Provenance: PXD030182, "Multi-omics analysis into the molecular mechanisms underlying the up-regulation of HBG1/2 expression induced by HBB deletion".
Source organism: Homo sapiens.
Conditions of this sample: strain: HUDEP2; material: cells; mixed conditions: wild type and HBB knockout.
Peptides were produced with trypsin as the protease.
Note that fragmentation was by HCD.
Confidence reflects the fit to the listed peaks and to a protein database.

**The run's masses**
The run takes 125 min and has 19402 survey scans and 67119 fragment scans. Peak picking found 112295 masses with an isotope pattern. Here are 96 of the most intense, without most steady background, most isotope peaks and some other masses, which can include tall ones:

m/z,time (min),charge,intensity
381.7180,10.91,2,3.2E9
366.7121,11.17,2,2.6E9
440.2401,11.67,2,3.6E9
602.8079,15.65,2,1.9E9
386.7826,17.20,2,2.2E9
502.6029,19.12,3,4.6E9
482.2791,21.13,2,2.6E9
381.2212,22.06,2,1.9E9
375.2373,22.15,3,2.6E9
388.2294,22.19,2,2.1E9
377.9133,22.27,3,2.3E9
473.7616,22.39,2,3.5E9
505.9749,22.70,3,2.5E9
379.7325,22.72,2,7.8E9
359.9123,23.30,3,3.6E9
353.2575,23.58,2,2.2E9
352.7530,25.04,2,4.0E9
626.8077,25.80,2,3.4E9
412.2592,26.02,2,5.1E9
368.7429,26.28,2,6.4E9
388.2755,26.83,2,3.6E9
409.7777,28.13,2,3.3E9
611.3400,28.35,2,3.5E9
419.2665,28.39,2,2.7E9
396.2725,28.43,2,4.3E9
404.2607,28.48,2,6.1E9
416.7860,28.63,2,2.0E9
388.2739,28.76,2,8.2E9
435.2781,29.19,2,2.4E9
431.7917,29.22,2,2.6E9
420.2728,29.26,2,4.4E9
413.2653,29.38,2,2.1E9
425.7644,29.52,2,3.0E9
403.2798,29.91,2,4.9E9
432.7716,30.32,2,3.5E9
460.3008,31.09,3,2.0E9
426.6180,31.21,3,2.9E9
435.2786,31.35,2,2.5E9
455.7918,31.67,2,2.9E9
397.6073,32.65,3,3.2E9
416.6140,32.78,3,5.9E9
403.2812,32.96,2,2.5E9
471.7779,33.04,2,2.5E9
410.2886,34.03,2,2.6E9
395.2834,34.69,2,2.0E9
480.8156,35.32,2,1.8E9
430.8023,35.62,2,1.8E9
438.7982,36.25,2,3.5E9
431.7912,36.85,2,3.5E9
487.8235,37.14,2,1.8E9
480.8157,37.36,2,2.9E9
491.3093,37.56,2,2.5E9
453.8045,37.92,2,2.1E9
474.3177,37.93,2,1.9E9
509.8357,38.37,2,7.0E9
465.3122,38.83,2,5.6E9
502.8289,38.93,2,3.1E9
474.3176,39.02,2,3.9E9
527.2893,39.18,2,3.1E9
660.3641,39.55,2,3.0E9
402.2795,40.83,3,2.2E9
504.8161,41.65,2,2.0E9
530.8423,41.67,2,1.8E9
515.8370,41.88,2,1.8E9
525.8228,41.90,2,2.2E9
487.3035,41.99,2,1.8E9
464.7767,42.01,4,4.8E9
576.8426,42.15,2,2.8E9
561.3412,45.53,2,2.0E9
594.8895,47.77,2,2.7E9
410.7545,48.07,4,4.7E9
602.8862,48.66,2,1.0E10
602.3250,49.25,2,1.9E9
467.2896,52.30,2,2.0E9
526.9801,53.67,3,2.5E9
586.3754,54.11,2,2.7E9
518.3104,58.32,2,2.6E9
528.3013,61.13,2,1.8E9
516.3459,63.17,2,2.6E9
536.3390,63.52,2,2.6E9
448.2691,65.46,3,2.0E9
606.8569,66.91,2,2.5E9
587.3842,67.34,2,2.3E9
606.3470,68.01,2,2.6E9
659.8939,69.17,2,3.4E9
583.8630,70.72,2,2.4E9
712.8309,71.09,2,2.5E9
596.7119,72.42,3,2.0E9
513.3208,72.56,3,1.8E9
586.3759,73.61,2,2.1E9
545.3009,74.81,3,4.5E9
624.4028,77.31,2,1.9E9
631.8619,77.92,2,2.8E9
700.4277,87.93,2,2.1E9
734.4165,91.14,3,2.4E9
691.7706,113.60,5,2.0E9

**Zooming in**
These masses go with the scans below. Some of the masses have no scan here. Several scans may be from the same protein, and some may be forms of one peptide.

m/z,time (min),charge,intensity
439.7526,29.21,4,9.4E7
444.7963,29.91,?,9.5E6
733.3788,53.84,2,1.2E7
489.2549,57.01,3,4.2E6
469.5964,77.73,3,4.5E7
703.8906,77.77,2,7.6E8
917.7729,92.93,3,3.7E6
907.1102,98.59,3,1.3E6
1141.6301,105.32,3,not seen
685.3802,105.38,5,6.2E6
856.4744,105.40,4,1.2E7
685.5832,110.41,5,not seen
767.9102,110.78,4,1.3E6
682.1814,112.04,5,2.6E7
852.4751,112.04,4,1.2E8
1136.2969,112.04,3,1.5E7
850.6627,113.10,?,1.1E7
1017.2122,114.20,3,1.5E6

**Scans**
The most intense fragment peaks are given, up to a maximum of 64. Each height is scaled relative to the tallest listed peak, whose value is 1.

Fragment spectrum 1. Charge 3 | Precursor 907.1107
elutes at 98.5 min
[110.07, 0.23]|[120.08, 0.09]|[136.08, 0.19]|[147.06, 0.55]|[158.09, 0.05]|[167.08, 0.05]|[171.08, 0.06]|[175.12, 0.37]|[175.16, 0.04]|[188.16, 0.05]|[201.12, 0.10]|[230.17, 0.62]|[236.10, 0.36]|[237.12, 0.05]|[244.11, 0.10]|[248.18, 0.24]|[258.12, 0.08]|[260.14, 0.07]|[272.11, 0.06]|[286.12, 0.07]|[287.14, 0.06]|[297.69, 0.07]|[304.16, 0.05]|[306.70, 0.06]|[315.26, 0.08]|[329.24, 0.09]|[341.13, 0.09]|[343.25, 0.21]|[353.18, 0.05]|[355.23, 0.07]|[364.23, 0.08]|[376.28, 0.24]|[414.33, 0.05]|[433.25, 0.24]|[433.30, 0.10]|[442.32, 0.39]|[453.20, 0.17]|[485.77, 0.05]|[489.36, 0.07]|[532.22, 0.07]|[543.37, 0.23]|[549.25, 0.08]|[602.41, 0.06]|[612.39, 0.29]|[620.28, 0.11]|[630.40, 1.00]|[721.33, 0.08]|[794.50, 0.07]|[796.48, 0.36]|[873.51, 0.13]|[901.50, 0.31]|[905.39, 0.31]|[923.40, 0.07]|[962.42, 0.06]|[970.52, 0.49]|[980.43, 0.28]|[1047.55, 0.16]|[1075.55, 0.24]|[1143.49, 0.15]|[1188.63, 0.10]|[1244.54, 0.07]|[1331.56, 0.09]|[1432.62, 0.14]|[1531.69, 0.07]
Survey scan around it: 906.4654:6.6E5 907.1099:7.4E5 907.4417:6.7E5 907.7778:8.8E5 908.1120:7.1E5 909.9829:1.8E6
Ranked matches:
#1 [+229.1629]-LVTSPC[+71.0371]C[+71.0371]IVTSTYGW[+15.9949]TANMER (90%)
Fragment annotation: 175.12 is y1 +R; 304.16 is y2 +E; 549.25 is y4 +NM; 620.28 is y5 +A; 721.33 is y6 +T; 923.40 is y7 +W[+15.9949]; 980.43 is y8 +G; 1143.49 is y9 +Y; 1244.54 is y10 +T; 1331.56 is y11 +S; 1432.62 is y12 +T; 1531.69 is y13 +V; 343.25 is b1 +[+229.1629]-L; 442.32 is b2 +V; 543.37 is b3 +T; 630.40 is b4 +S; 901.50 is b6 +PC[+71.0371]; 1075.55 is b7 +C[+71.0371]; 1188.63 is b8 +I; 158.09 is y1-17; 287.14 is y2-17; 532.22 is y4-17; 905.39 is y7-18; 453.20 is y7-18^2; 962.42 is y8-18; 612.39 is b4-18; 315.26 is a1; 414.33 is a2; 602.41 is a4; 873.51 is a6; 1047.55 is a7; 201.12 is VT internal; 244.11 is PC[+71.0371]-28 internal; 272.11 is PC[+71.0371] internal; 136.08 is immonium Y; 230.17 is cleaved tag

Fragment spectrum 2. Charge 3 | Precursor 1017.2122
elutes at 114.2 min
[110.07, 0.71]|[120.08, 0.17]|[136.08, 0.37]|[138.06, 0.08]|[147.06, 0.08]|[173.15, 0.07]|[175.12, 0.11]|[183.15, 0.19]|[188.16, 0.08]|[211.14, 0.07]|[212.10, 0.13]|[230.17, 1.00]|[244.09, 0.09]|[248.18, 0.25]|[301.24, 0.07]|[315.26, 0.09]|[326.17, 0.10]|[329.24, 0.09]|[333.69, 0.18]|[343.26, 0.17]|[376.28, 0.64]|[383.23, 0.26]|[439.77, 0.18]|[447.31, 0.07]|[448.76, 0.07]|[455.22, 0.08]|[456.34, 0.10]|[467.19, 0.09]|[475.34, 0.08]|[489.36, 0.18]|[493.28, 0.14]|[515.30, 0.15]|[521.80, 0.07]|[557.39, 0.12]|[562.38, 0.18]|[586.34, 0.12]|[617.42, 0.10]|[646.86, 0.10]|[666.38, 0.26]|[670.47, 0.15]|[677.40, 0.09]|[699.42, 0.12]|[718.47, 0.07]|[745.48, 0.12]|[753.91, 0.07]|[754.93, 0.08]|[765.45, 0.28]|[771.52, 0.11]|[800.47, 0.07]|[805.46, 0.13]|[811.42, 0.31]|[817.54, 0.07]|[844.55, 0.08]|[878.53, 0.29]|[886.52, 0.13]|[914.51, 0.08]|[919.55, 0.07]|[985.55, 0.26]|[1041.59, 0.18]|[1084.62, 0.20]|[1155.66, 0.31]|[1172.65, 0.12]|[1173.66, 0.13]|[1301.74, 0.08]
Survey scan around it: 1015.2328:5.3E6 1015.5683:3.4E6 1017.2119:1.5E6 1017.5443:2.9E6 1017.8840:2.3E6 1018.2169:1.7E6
Ranked matches:
#1 [+229.1629]-HGLEVIYMIEPIDEYC[+71.0371]VQQLK[+229.1629] (90%)
Fragment annotation: 376.28 is y1 +K[+229.1629]; 489.36 is y2 +L; 617.42 is y3 +Q; 745.48 is y4 +Q; 844.55 is y5 +V; 666.38 is b4; 333.69 is b4^2; 765.45 is b5 +V; 383.23 is b5^2; 878.53 is b6 +I; 439.77 is b6^2; 1041.59 is b7 +Y; 326.17 is PID internal; 455.22 is EPID internal; 110.07 is immonium H; 136.08 is immonium Y; 230.17 is cleaved tag

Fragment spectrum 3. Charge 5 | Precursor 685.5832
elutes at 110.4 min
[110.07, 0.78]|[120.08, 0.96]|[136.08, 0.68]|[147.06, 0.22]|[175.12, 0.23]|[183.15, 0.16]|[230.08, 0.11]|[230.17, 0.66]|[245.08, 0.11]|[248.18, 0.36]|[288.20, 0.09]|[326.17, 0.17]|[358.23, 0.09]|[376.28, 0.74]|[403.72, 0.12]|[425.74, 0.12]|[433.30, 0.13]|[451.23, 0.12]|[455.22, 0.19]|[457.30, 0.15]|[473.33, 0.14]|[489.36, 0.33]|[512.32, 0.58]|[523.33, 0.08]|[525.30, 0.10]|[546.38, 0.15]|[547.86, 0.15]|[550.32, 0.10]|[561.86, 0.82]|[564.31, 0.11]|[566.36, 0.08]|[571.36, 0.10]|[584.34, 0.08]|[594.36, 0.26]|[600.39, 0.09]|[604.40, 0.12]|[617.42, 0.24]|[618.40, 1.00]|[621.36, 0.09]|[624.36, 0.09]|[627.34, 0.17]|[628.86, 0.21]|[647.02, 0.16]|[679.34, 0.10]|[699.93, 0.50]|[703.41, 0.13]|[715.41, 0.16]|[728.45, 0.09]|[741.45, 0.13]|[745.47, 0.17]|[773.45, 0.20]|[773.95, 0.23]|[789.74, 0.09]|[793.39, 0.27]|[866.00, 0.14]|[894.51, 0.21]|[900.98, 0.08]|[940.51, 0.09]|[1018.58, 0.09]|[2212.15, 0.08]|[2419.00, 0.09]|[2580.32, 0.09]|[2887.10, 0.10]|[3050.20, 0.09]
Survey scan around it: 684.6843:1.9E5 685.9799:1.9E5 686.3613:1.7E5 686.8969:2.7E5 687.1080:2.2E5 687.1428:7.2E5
Ranked matches:
#1 [+229.1629]-K[+229.1629]HGLEVIYM[+15.9949]IEPIDEYC[+71.0371]VQQLK[+229.1629] at M+1 (90%)
Fragment annotation: 376.28 is y1 +K[+229.1629]; 489.36 is y2 +L; 617.42 is y3 +Q; 745.47 is y4 +Q; 1018.58 is y6 +C[+71.0371]V; 512.32 is b5^2; 561.86 is b6^2 +V; 618.40 is b7^2 +I; 699.93 is b8^2 +Y; 773.45 is b9^2 +M[+15.9949]; 894.51 is b11^2 +IE; 600.39 is y3-17; 728.45 is y4-17; 245.08 is DE internal; 326.17 is PID internal; 455.22 is EPID internal; 110.07 is immonium H; 136.08 is immonium Y; 230.17 is cleaved tag; 773.95 is b9^2 M+1

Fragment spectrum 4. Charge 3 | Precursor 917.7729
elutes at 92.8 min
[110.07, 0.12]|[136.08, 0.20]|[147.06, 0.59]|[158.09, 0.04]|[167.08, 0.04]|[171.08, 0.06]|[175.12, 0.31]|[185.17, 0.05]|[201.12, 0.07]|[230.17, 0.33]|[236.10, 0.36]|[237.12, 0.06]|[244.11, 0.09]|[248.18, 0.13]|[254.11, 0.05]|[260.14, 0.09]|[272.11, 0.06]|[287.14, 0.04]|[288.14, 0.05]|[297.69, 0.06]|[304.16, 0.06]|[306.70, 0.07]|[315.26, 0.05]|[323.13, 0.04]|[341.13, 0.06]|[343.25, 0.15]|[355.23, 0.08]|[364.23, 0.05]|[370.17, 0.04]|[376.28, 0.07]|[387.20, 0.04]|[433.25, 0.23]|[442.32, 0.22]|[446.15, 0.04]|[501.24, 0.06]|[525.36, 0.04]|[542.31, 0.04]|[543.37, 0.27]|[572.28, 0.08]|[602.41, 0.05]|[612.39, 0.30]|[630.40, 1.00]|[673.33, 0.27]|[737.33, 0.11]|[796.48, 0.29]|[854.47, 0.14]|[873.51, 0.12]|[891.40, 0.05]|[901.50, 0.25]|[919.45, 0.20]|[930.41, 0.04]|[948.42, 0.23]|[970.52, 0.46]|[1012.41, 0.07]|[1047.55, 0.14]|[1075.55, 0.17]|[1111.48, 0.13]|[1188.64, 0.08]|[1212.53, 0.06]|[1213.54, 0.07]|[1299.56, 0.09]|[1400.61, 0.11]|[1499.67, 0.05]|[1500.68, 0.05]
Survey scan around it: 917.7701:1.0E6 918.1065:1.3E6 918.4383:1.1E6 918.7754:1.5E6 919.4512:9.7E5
Ranked matches:
#1 [+229.1629]-LVTSPC[+71.0371]C[+71.0371]IVTSTYGW[+31.9898]TANM[+15.9949]ER (40%)
Fragment annotation: 175.12 is y1 +R; 304.16 is y2 +E; 737.33 is y6; 1012.41 is y8 +GW[+31.9898]; 343.25 is b1 +[+229.1629]-L; 442.32 is b2 +V; 543.37 is b3 +T; 630.40 is b4 +S; 901.50 is b6 +PC[+71.0371]; 1075.55 is b7 +C[+71.0371]; 1188.64 is b8 +I; 158.09 is y1-17; 287.14 is y2-17; 387.20 is y3-64; 501.24 is y4-64; 572.28 is y5-64; 673.33 is y6-64; 891.40 is y7-64; 948.42 is y8-64; 1111.48 is y9-64; 1212.53 is y10-64; 1299.56 is y11-64; 1400.61 is y12-64; 1499.67 is y13-64; 525.36 is b3-18; 612.39 is b4-18; 315.26 is a1; 602.41 is a4; 873.51 is a6; 1047.55 is a7; 446.15 is PC[+71.0371]C[+71.0371] internal; 136.08 is immonium Y; 230.17 is cleaved tag; 1213.54 is y10-64 M+1; 1500.68 is y13-64 M+1

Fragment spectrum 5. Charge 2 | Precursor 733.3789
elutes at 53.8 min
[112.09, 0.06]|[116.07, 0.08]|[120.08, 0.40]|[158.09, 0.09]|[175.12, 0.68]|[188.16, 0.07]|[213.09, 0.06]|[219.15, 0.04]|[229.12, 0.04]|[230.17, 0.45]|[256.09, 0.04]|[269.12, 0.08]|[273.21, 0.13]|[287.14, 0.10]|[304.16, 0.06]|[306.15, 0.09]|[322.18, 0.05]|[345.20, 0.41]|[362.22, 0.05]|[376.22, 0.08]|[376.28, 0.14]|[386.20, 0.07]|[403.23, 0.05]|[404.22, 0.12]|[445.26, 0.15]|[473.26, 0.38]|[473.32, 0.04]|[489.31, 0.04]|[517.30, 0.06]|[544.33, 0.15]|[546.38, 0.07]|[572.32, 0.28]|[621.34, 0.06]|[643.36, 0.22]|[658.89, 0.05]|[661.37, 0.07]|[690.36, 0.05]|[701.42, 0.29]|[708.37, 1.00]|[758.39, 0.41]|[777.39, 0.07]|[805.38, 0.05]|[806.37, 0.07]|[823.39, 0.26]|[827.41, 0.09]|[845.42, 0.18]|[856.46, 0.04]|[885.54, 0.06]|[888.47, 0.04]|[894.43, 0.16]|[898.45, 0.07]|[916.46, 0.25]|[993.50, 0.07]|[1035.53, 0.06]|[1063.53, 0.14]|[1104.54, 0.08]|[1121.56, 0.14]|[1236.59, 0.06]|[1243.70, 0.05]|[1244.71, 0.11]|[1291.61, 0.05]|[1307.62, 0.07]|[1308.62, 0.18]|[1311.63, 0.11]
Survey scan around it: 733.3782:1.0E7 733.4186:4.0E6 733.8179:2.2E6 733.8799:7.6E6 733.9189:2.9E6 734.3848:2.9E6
Ranked matches:
#1 (tmt)-DQVAN(deam)SAFVER (99%)
Fragment annotation: 175.12 is y1 +R; 304.16 is y2 +E; 403.23 is y3 +V; 621.34 is y5 +AF; 708.37 is y6 +S; 823.39 is y7 +N(deam); 894.43 is y8 +A; 993.50 is y9 +V; 1121.56 is y10 +Q; 345.20 is b1 +(tmt)-D; 473.26 is b2 +Q; 572.32 is b3 +V; 643.36 is b4 +A; 758.39 is b5 +N(deam); 845.42 is b6 +S; 916.46 is b7 +A; 1063.53 is b8 +F; 158.09 is y1-17; 287.14 is y2-17; 386.20 is y3-17; 690.36 is y6-18; 805.38 is y7-18; 806.37 is y7-17; 1104.54 is y10-17; 827.41 is b6-18; 898.45 is b7-18; 445.26 is a2; 544.33 is a3; 888.47 is a7; 1035.53 is a8; 229.12 is VE internal; 306.15 is SAF internal; 112.09 is immonium R-17; 120.08 is immonium F; 230.17 is cleaved tag

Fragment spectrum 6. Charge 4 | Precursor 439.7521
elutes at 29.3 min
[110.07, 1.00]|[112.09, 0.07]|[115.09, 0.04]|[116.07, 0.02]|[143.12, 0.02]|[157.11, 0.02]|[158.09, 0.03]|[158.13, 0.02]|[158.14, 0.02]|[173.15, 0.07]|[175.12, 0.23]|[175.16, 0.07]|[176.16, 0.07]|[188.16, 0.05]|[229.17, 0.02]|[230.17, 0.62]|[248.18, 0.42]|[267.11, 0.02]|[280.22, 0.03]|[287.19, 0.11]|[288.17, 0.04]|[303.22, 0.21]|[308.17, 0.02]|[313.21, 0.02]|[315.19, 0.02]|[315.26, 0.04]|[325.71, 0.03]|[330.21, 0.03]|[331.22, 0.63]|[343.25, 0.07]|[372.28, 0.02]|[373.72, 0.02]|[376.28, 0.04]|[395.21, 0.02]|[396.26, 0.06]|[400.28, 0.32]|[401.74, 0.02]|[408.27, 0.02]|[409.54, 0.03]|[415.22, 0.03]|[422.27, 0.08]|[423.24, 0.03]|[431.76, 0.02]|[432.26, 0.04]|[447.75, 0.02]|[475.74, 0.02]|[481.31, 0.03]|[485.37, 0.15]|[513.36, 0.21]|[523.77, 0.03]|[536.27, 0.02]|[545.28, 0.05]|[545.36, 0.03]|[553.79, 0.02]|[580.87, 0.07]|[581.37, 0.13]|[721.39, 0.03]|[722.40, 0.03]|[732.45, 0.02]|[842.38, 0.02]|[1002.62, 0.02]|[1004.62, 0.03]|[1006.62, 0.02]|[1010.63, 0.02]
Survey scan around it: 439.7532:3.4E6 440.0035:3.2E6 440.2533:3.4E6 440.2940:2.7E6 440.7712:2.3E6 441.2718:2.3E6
Ranked matches:
#1 (tmt)-LGIHEDSQN(deam)RK(tmt) (80%)
#2 (tmt)-LGIHEDSQ(deam)NRK(tmt) (10%)
#3 (tmt)-LGIHEDSQNRK(tmt) at M+1 (5%)
Fragment annotation (top candidate): 376.28 is y1 +K(tmt); 553.79 is y7^2; 415.22 is y8^3 +H; 343.25 is b1 +(tmt)-L; 400.28 is b2 +G; 513.36 is b3 +I; 325.71 is b4^2 +H; 447.75 is b6^2 +ED; 545.28 is y7-17^2; 315.26 is a1; 372.28 is a2; 485.37 is a3; 308.17 is GIH internal; 110.07 is immonium H; 112.09 is immonium R-17; 230.17 is cleaved tag

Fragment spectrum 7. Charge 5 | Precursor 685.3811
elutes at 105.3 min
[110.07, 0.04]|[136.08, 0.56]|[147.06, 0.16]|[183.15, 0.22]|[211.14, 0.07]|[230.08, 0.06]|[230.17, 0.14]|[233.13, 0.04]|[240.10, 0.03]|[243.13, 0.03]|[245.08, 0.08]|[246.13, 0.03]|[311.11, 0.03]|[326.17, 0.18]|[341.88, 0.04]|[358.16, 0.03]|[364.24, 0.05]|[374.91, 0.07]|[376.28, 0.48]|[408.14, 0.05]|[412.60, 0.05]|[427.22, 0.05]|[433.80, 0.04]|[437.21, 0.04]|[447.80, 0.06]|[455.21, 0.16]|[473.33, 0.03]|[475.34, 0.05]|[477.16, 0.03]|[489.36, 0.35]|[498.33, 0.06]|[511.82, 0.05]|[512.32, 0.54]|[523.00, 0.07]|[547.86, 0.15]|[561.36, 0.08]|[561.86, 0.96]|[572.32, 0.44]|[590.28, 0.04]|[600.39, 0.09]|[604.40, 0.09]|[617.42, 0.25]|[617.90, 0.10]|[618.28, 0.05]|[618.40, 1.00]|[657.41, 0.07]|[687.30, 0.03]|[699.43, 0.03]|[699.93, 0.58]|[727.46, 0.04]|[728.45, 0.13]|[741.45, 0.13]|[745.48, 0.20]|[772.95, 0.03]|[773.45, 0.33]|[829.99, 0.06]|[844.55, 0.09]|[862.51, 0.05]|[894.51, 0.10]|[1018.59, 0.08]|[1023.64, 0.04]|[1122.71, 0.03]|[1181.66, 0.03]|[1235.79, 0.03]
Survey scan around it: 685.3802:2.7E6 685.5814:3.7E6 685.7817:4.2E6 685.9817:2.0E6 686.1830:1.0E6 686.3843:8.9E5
Compared with scan 2, the neutral mass is about 373.25 Da heavier. Recurring here: scan 2's y1, y2, y3, y4 and y5.
Ranked matches:
#1 [+229.1629]-K[+229.1629]HGLEVIYM[+15.9949]IEPIDEYC[+71.0371]VQQLK[+229.1629] (90%)
Fragment annotation: 376.28 is y1 +K[+229.1629]; 489.36 is y2 +L; 617.42 is y3 +Q; 745.48 is y4 +Q; 844.55 is y5 +V; 1018.59 is y6 +C[+71.0371]; 1181.66 is y7 +Y; 447.80 is b4^2; 1023.64 is b5 +E; 512.32 is b5^2; 341.88 is b5^3; 1122.71 is b6 +V; 561.86 is b6^2; 374.91 is b6^3; 1235.79 is b7 +I; 618.40 is b7^2; 412.60 is b7^3; 699.93 is b8^2 +Y; 773.45 is b9^2 +M[+15.9949]; 829.99 is b10^2 +I; 894.51 is b11^2 +E; 600.39 is y3-17; 727.46 is y4-18; 728.45 is y4-17; 183.15 is PI-28 internal; 211.14 is PI internal; 243.13 is LE internal; 245.08 is DE internal; 311.11 is YM[+15.9949] internal; 326.17 is PID internal; 358.16 is IDE internal; 408.14 is DEY internal; 455.21 is EPID internal; 618.28 is PIDEY internal; 110.07 is immonium H; 136.08 is immonium Y; 230.17 is cleaved tag

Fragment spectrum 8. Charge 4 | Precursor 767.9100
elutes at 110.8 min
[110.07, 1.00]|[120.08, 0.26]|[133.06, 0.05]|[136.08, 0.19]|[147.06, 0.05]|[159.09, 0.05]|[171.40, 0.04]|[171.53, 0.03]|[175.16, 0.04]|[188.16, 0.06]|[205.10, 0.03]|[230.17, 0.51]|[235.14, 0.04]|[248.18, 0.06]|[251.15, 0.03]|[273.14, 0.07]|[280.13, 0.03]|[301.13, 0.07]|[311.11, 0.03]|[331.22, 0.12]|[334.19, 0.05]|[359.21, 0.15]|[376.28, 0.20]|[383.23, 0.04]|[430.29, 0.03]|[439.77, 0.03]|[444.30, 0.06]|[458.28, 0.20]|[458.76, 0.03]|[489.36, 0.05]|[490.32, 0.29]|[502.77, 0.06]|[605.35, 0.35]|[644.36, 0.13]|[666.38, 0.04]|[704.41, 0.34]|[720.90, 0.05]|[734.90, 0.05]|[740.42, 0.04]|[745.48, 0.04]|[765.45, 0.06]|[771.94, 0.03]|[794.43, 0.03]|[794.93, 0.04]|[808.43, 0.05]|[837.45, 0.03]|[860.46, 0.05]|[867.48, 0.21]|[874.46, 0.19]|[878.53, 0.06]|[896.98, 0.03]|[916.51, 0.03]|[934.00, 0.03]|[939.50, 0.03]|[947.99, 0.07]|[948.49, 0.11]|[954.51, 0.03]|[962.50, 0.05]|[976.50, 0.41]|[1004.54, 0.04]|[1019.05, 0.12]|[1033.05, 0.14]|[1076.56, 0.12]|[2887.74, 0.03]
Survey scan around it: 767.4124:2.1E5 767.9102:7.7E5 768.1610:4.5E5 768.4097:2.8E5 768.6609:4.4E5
Ranked matches:
#1 [+229.1629]-HGLEVIYM[+15.9949]IEPIDEYC[+71.0371]VQQLK[+229.1629] at M+3 (85%)
Fragment annotation: 376.28 is y1 +K[+229.1629]; 489.36 is y2 +L; 745.48 is y4 +QQ; 939.50 is y13^2; 666.38 is b4; 765.45 is b5 +V; 383.23 is b5^2; 878.53 is b6 +I; 439.77 is b6^2; 110.07 is immonium H; 136.08 is immonium Y; 230.17 is cleaved tag

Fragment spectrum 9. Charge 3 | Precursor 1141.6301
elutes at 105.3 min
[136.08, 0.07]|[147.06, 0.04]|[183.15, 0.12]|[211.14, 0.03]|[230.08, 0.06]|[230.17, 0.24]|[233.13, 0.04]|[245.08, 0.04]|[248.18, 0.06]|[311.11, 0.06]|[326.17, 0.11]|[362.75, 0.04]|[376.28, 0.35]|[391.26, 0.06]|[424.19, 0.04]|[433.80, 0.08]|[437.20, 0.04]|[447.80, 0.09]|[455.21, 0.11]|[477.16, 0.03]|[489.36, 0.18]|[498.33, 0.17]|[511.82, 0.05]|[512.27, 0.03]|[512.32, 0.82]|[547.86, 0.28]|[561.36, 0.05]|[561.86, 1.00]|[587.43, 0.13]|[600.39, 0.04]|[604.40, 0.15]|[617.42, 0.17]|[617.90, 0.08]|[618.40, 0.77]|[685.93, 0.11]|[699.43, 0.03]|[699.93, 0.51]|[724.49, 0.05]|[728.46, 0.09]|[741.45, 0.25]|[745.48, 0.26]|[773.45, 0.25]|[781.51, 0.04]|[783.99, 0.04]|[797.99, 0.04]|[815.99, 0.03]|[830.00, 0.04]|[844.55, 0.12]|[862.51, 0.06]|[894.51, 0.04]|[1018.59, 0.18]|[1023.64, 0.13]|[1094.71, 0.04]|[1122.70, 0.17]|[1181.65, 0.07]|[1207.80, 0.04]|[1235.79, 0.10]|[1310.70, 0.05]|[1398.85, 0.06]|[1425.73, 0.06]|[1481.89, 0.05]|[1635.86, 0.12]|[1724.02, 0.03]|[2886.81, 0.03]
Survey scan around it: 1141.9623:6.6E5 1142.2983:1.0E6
The same neutral mass as scan 7, at another charge and at about the same time. Recurring here: that scan's b11^2, y1, y2, y3, y4, y5, y6 and y7.
Ranked matches:
#1 [+229.1629]-K[+229.1629]HGLEVIYM[+15.9949]IEPIDEYC[+71.0371]VQQLK[+229.1629] (90%)
Fragment annotation: 376.28 is y1 +K[+229.1629]; 489.36 is y2 +L; 617.42 is y3 +Q; 745.48 is y4 +Q; 844.55 is y5 +V; 1018.59 is y6 +C[+71.0371]; 1181.65 is y7 +Y; 1310.70 is y8 +E; 1425.73 is y9 +D; 1635.86 is y11 +PI; 587.43 is b1 +[+229.1629]-K[+229.1629]; 724.49 is b2 +H; 362.75 is b2^2; 781.51 is b3 +G; 391.26 is b3^2; 447.80 is b4^2 +L; 1023.64 is b5 +E; 512.32 is b5^2; 1122.70 is b6 +V; 561.86 is b6^2; 1235.79 is b7 +I; 618.40 is b7^2; 1398.85 is b8 +Y; 699.93 is b8^2; 773.45 is b9^2 +M[+15.9949]; 830.00 is b10^2 +I; 894.51 is b11^2 +E; 600.39 is y3-17; 728.46 is y4-17; 1481.89 is b9-64; 1724.02 is b11-64; 1094.71 is a6; 1207.80 is a7; 183.15 is PI-28 internal; 211.14 is PI internal; 245.08 is DE internal; 311.11 is YM[+15.9949] internal; 326.17 is PID internal; 424.19 is IYM[+15.9949] internal; 455.21 is EPID internal; 136.08 is immonium Y; 230.17 is cleaved tag

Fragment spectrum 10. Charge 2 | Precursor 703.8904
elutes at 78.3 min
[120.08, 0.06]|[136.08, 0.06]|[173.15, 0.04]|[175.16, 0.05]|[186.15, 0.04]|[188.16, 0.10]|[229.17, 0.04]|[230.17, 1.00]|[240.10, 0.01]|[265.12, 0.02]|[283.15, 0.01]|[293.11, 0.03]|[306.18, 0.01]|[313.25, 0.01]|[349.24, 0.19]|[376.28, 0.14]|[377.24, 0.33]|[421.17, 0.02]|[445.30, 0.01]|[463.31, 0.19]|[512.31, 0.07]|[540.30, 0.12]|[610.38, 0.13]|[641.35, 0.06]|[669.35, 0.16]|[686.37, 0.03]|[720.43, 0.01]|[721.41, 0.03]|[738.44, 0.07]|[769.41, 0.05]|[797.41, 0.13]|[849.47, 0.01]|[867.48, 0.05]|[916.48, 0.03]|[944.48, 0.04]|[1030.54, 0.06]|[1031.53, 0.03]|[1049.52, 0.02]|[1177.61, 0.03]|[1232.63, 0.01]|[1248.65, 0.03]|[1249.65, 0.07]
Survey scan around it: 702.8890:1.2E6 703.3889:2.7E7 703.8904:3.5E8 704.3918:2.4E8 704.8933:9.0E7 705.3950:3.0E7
Ranked matches:
#1 (tmt)-FYEQFSK(tmt) (99%)
Fragment annotation: 376.28 is y1 +K(tmt); 463.31 is y2 +S; 610.38 is y3 +F; 738.44 is y4 +Q; 867.48 is y5 +E; 1030.54 is y6 +Y; 377.24 is b1 +(tmt)-F; 540.30 is b2 +Y; 669.35 is b3 +E; 797.41 is b4 +Q; 944.48 is b5 +F; 445.30 is y2-18; 720.43 is y4-18; 721.41 is y4-17; 849.47 is y5-18; 349.24 is a1; 512.31 is a2; 641.35 is a3; 769.41 is a4; 916.48 is a5; 265.12 is YE-28 internal; 293.11 is YE internal; 421.17 is YEQ internal; 120.08 is immonium F; 136.08 is immonium Y; 230.17 is cleaved tag

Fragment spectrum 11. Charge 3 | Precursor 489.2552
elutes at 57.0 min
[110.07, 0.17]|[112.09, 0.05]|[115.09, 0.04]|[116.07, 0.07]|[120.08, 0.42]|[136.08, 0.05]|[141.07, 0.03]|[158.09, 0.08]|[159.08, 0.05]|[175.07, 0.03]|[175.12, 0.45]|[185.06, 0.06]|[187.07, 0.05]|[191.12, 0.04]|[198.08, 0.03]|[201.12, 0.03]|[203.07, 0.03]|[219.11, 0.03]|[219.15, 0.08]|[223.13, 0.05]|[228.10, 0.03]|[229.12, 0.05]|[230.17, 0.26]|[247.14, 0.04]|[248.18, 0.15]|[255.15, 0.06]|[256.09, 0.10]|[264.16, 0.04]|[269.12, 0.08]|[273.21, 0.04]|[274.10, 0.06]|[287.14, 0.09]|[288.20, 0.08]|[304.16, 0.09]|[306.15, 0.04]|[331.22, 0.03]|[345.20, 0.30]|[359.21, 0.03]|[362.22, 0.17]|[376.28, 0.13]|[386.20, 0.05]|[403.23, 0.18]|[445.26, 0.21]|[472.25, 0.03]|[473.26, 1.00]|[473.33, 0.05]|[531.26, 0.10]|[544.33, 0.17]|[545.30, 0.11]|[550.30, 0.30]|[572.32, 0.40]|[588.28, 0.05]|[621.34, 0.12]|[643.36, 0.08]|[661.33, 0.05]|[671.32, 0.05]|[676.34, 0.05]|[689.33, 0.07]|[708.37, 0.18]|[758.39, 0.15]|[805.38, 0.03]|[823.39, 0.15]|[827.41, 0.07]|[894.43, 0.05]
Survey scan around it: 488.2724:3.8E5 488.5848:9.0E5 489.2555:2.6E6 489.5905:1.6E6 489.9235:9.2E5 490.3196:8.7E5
Same neutral mass as scan 5, at another charge, but 3 min later. The peaks in common include scan 5's b5, y1, y2, y3, y5, y6, y7 and y8.
Ranked matches:
#1 (tmt)-DQVAN(deam)SAFVER (99%)
Fragment annotation: 175.12 is y1 +R; 304.16 is y2 +E; 403.23 is y3 +V; 550.30 is y4 +F; 621.34 is y5 +A; 708.37 is y6 +S; 823.39 is y7 +N(deam); 894.43 is y8 +A; 345.20 is b1 +(tmt)-D; 473.26 is b2 +Q; 572.32 is b3 +V; 643.36 is b4 +A; 758.39 is b5 +N(deam); 158.09 is y1-17; 287.14 is y2-17; 386.20 is y3-17; 805.38 is y7-18; 827.41 is b6-18; 445.26 is a2; 544.33 is a3; 141.07 is SA-18 internal; 159.08 is SA internal; 175.07 is N(deam)S-28 internal; 185.06 is N(deam)S-18 internal; 187.07 is AN(deam) internal; 191.12 is AF-28 internal; 201.12 is VE-28 internal; 203.07 is N(deam)S internal; 219.11 is AF internal; 219.15 is FV-28 internal; 229.12 is VE internal; 247.14 is FV internal; 256.09 is AN(deam)S-18 internal; 274.10 is AN(deam)S internal; 306.15 is SAF internal; 112.09 is immonium R-17; 120.08 is immonium F; 230.17 is cleaved tag

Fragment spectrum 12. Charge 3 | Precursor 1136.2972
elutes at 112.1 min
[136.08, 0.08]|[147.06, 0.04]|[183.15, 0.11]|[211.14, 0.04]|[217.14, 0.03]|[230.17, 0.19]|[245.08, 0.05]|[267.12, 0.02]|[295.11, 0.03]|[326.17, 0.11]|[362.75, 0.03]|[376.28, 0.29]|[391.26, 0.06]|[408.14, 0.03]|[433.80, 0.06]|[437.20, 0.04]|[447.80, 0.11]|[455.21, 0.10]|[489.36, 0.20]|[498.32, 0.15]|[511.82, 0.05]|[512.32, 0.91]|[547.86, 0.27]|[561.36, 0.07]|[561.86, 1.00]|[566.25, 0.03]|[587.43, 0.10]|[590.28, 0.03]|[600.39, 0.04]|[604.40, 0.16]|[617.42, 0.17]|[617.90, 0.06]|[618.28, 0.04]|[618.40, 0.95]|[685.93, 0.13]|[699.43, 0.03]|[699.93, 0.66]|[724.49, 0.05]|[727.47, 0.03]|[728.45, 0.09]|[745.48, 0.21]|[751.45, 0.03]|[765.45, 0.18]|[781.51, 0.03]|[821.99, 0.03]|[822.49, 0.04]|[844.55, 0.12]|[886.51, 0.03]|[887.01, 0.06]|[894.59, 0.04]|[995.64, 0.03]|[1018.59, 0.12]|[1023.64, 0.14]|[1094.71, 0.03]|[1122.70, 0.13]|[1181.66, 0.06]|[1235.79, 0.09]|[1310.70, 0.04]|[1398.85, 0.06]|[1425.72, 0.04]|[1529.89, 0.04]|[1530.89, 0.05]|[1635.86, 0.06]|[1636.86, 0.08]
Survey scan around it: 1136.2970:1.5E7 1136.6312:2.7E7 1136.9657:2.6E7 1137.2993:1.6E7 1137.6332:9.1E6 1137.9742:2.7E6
Against scan 9, the neutral mass is about 16.00 Da lighter. Shared peaks include that scan's y3, y4, y5, y6, y7, y8, y9 and y11. Shifted by that mass, divided by the ion's charge: scan 9's b9^2 to 765.45, b10^2 to 821.99, b11^2 to 886.51.
Ranked matches:
#1 [+229.1629]-K[+229.1629]HGLEVIYMIEPIDEYC[+71.0371]VQQLK[+229.1629] (90%)
Fragment annotation: 376.28 is y1 +K[+229.1629]; 489.36 is y2 +L; 617.42 is y3 +Q; 745.48 is y4 +Q; 844.55 is y5 +V; 1018.59 is y6 +C[+71.0371]; 1181.66 is y7 +Y; 1310.70 is y8 +E; 1425.72 is y9 +D; 1635.86 is y11 +PI; 587.43 is b1 +[+229.1629]-K[+229.1629]; 724.49 is b2 +H; 362.75 is b2^2; 781.51 is b3 +G; 391.26 is b3^2; 894.59 is b4 +L; 447.80 is b4^2; 1023.64 is b5 +E; 512.32 is b5^2; 1122.70 is b6 +V; 561.86 is b6^2; 1235.79 is b7 +I; 618.40 is b7^2; 1398.85 is b8 +Y; 699.93 is b8^2; 1529.89 is b9 +M; 765.45 is b9^2; 821.99 is b10^2 +I; 886.51 is b11^2 +E; 600.39 is y3-17; 727.47 is y4-18; 728.45 is y4-17; 995.64 is a5; 1094.71 is a6; 183.15 is PI-28 internal; 211.14 is PI internal; 245.08 is DE internal; 267.12 is YM-28 internal; 295.11 is YM internal; 326.17 is PID internal; 408.14 is DEY internal; 455.21 is EPID internal; 618.28 is PIDEY internal; 136.08 is immonium Y; 230.17 is cleaved tag; 822.49 is b10^2 M+1; 887.01 is b11^2 M+1; 1530.89 is b9 M+1; 1636.86 is y11 M+1

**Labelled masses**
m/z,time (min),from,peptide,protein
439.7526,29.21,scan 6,(tmt)-LGIHEDSQN(deam)RK(tmt) (modification uncertain),HSP90AA1
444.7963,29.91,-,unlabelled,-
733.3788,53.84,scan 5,(tmt)-DQVAN(deam)SAFVER,HSP90AA1
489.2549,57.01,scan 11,(tmt)-DQVAN(deam)SAFVER,HSP90AA1
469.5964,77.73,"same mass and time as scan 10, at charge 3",(tmt)-FYEQFSK(tmt),HSP90AA1
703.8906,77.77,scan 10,(tmt)-FYEQFSK(tmt),HSP90AA1
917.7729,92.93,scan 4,[+229.1629]-LVTSPC[+71.0371]C[+71.0371]IVTSTYGW[+31.9898]TANM[+15.9949]ER (only a guess),"HSP90AA1, if the peptide is right"
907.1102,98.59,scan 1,[+229.1629]-LVTSPC[+71.0371]C[+71.0371]IVTSTYGW[+15.9949]TANMER,HSP90AA1
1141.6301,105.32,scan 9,[+229.1629]-K[+229.1629]HGLEVIYM[+15.9949]IEPIDEYC[+71.0371]VQQLK[+229.1629],HSP90AA1
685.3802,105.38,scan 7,[+229.1629]-K[+229.1629]HGLEVIYM[+15.9949]IEPIDEYC[+71.0371]VQQLK[+229.1629],HSP90AA1
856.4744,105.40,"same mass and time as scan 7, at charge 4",[+229.1629]-K[+229.1629]HGLEVIYM[+15.9949]IEPIDEYC[+71.0371]VQQLK[+229.1629],HSP90AA1
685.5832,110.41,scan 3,[+229.1629]-K[+229.1629]HGLEVIYM[+15.9949]IEPIDEYC[+71.0371]VQQLK[+229.1629] at M+1,HSP90AA1
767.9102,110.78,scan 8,[+229.1629]-HGLEVIYM[+15.9949]IEPIDEYC[+71.0371]VQQLK[+229.1629] at M+3,HSP90AA1
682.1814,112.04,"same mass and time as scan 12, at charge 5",[+229.1629]-K[+229.1629]HGLEVIYMIEPIDEYC[+71.0371]VQQLK[+229.1629],HSP90AA1
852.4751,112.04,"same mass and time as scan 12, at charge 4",[+229.1629]-K[+229.1629]HGLEVIYMIEPIDEYC[+71.0371]VQQLK[+229.1629],HSP90AA1
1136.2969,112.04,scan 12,[+229.1629]-K[+229.1629]HGLEVIYMIEPIDEYC[+71.0371]VQQLK[+229.1629],HSP90AA1
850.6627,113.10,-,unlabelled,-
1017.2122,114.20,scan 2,[+229.1629]-HGLEVIYMIEPIDEYC[+71.0371]VQQLK[+229.1629],HSP90AA1

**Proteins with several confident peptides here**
- Scans 1, 2, 3, 5, 6, 7, 8, 9, 10, 11 and 12: 6 peptides of Heat shock protein HSP 90-alpha (HSP90AA1, P07900). These scans cover residues 437-443, 447-457, 500-510, 513-534 and 592-612 of its 732 residues. Scan 4 may belong here too.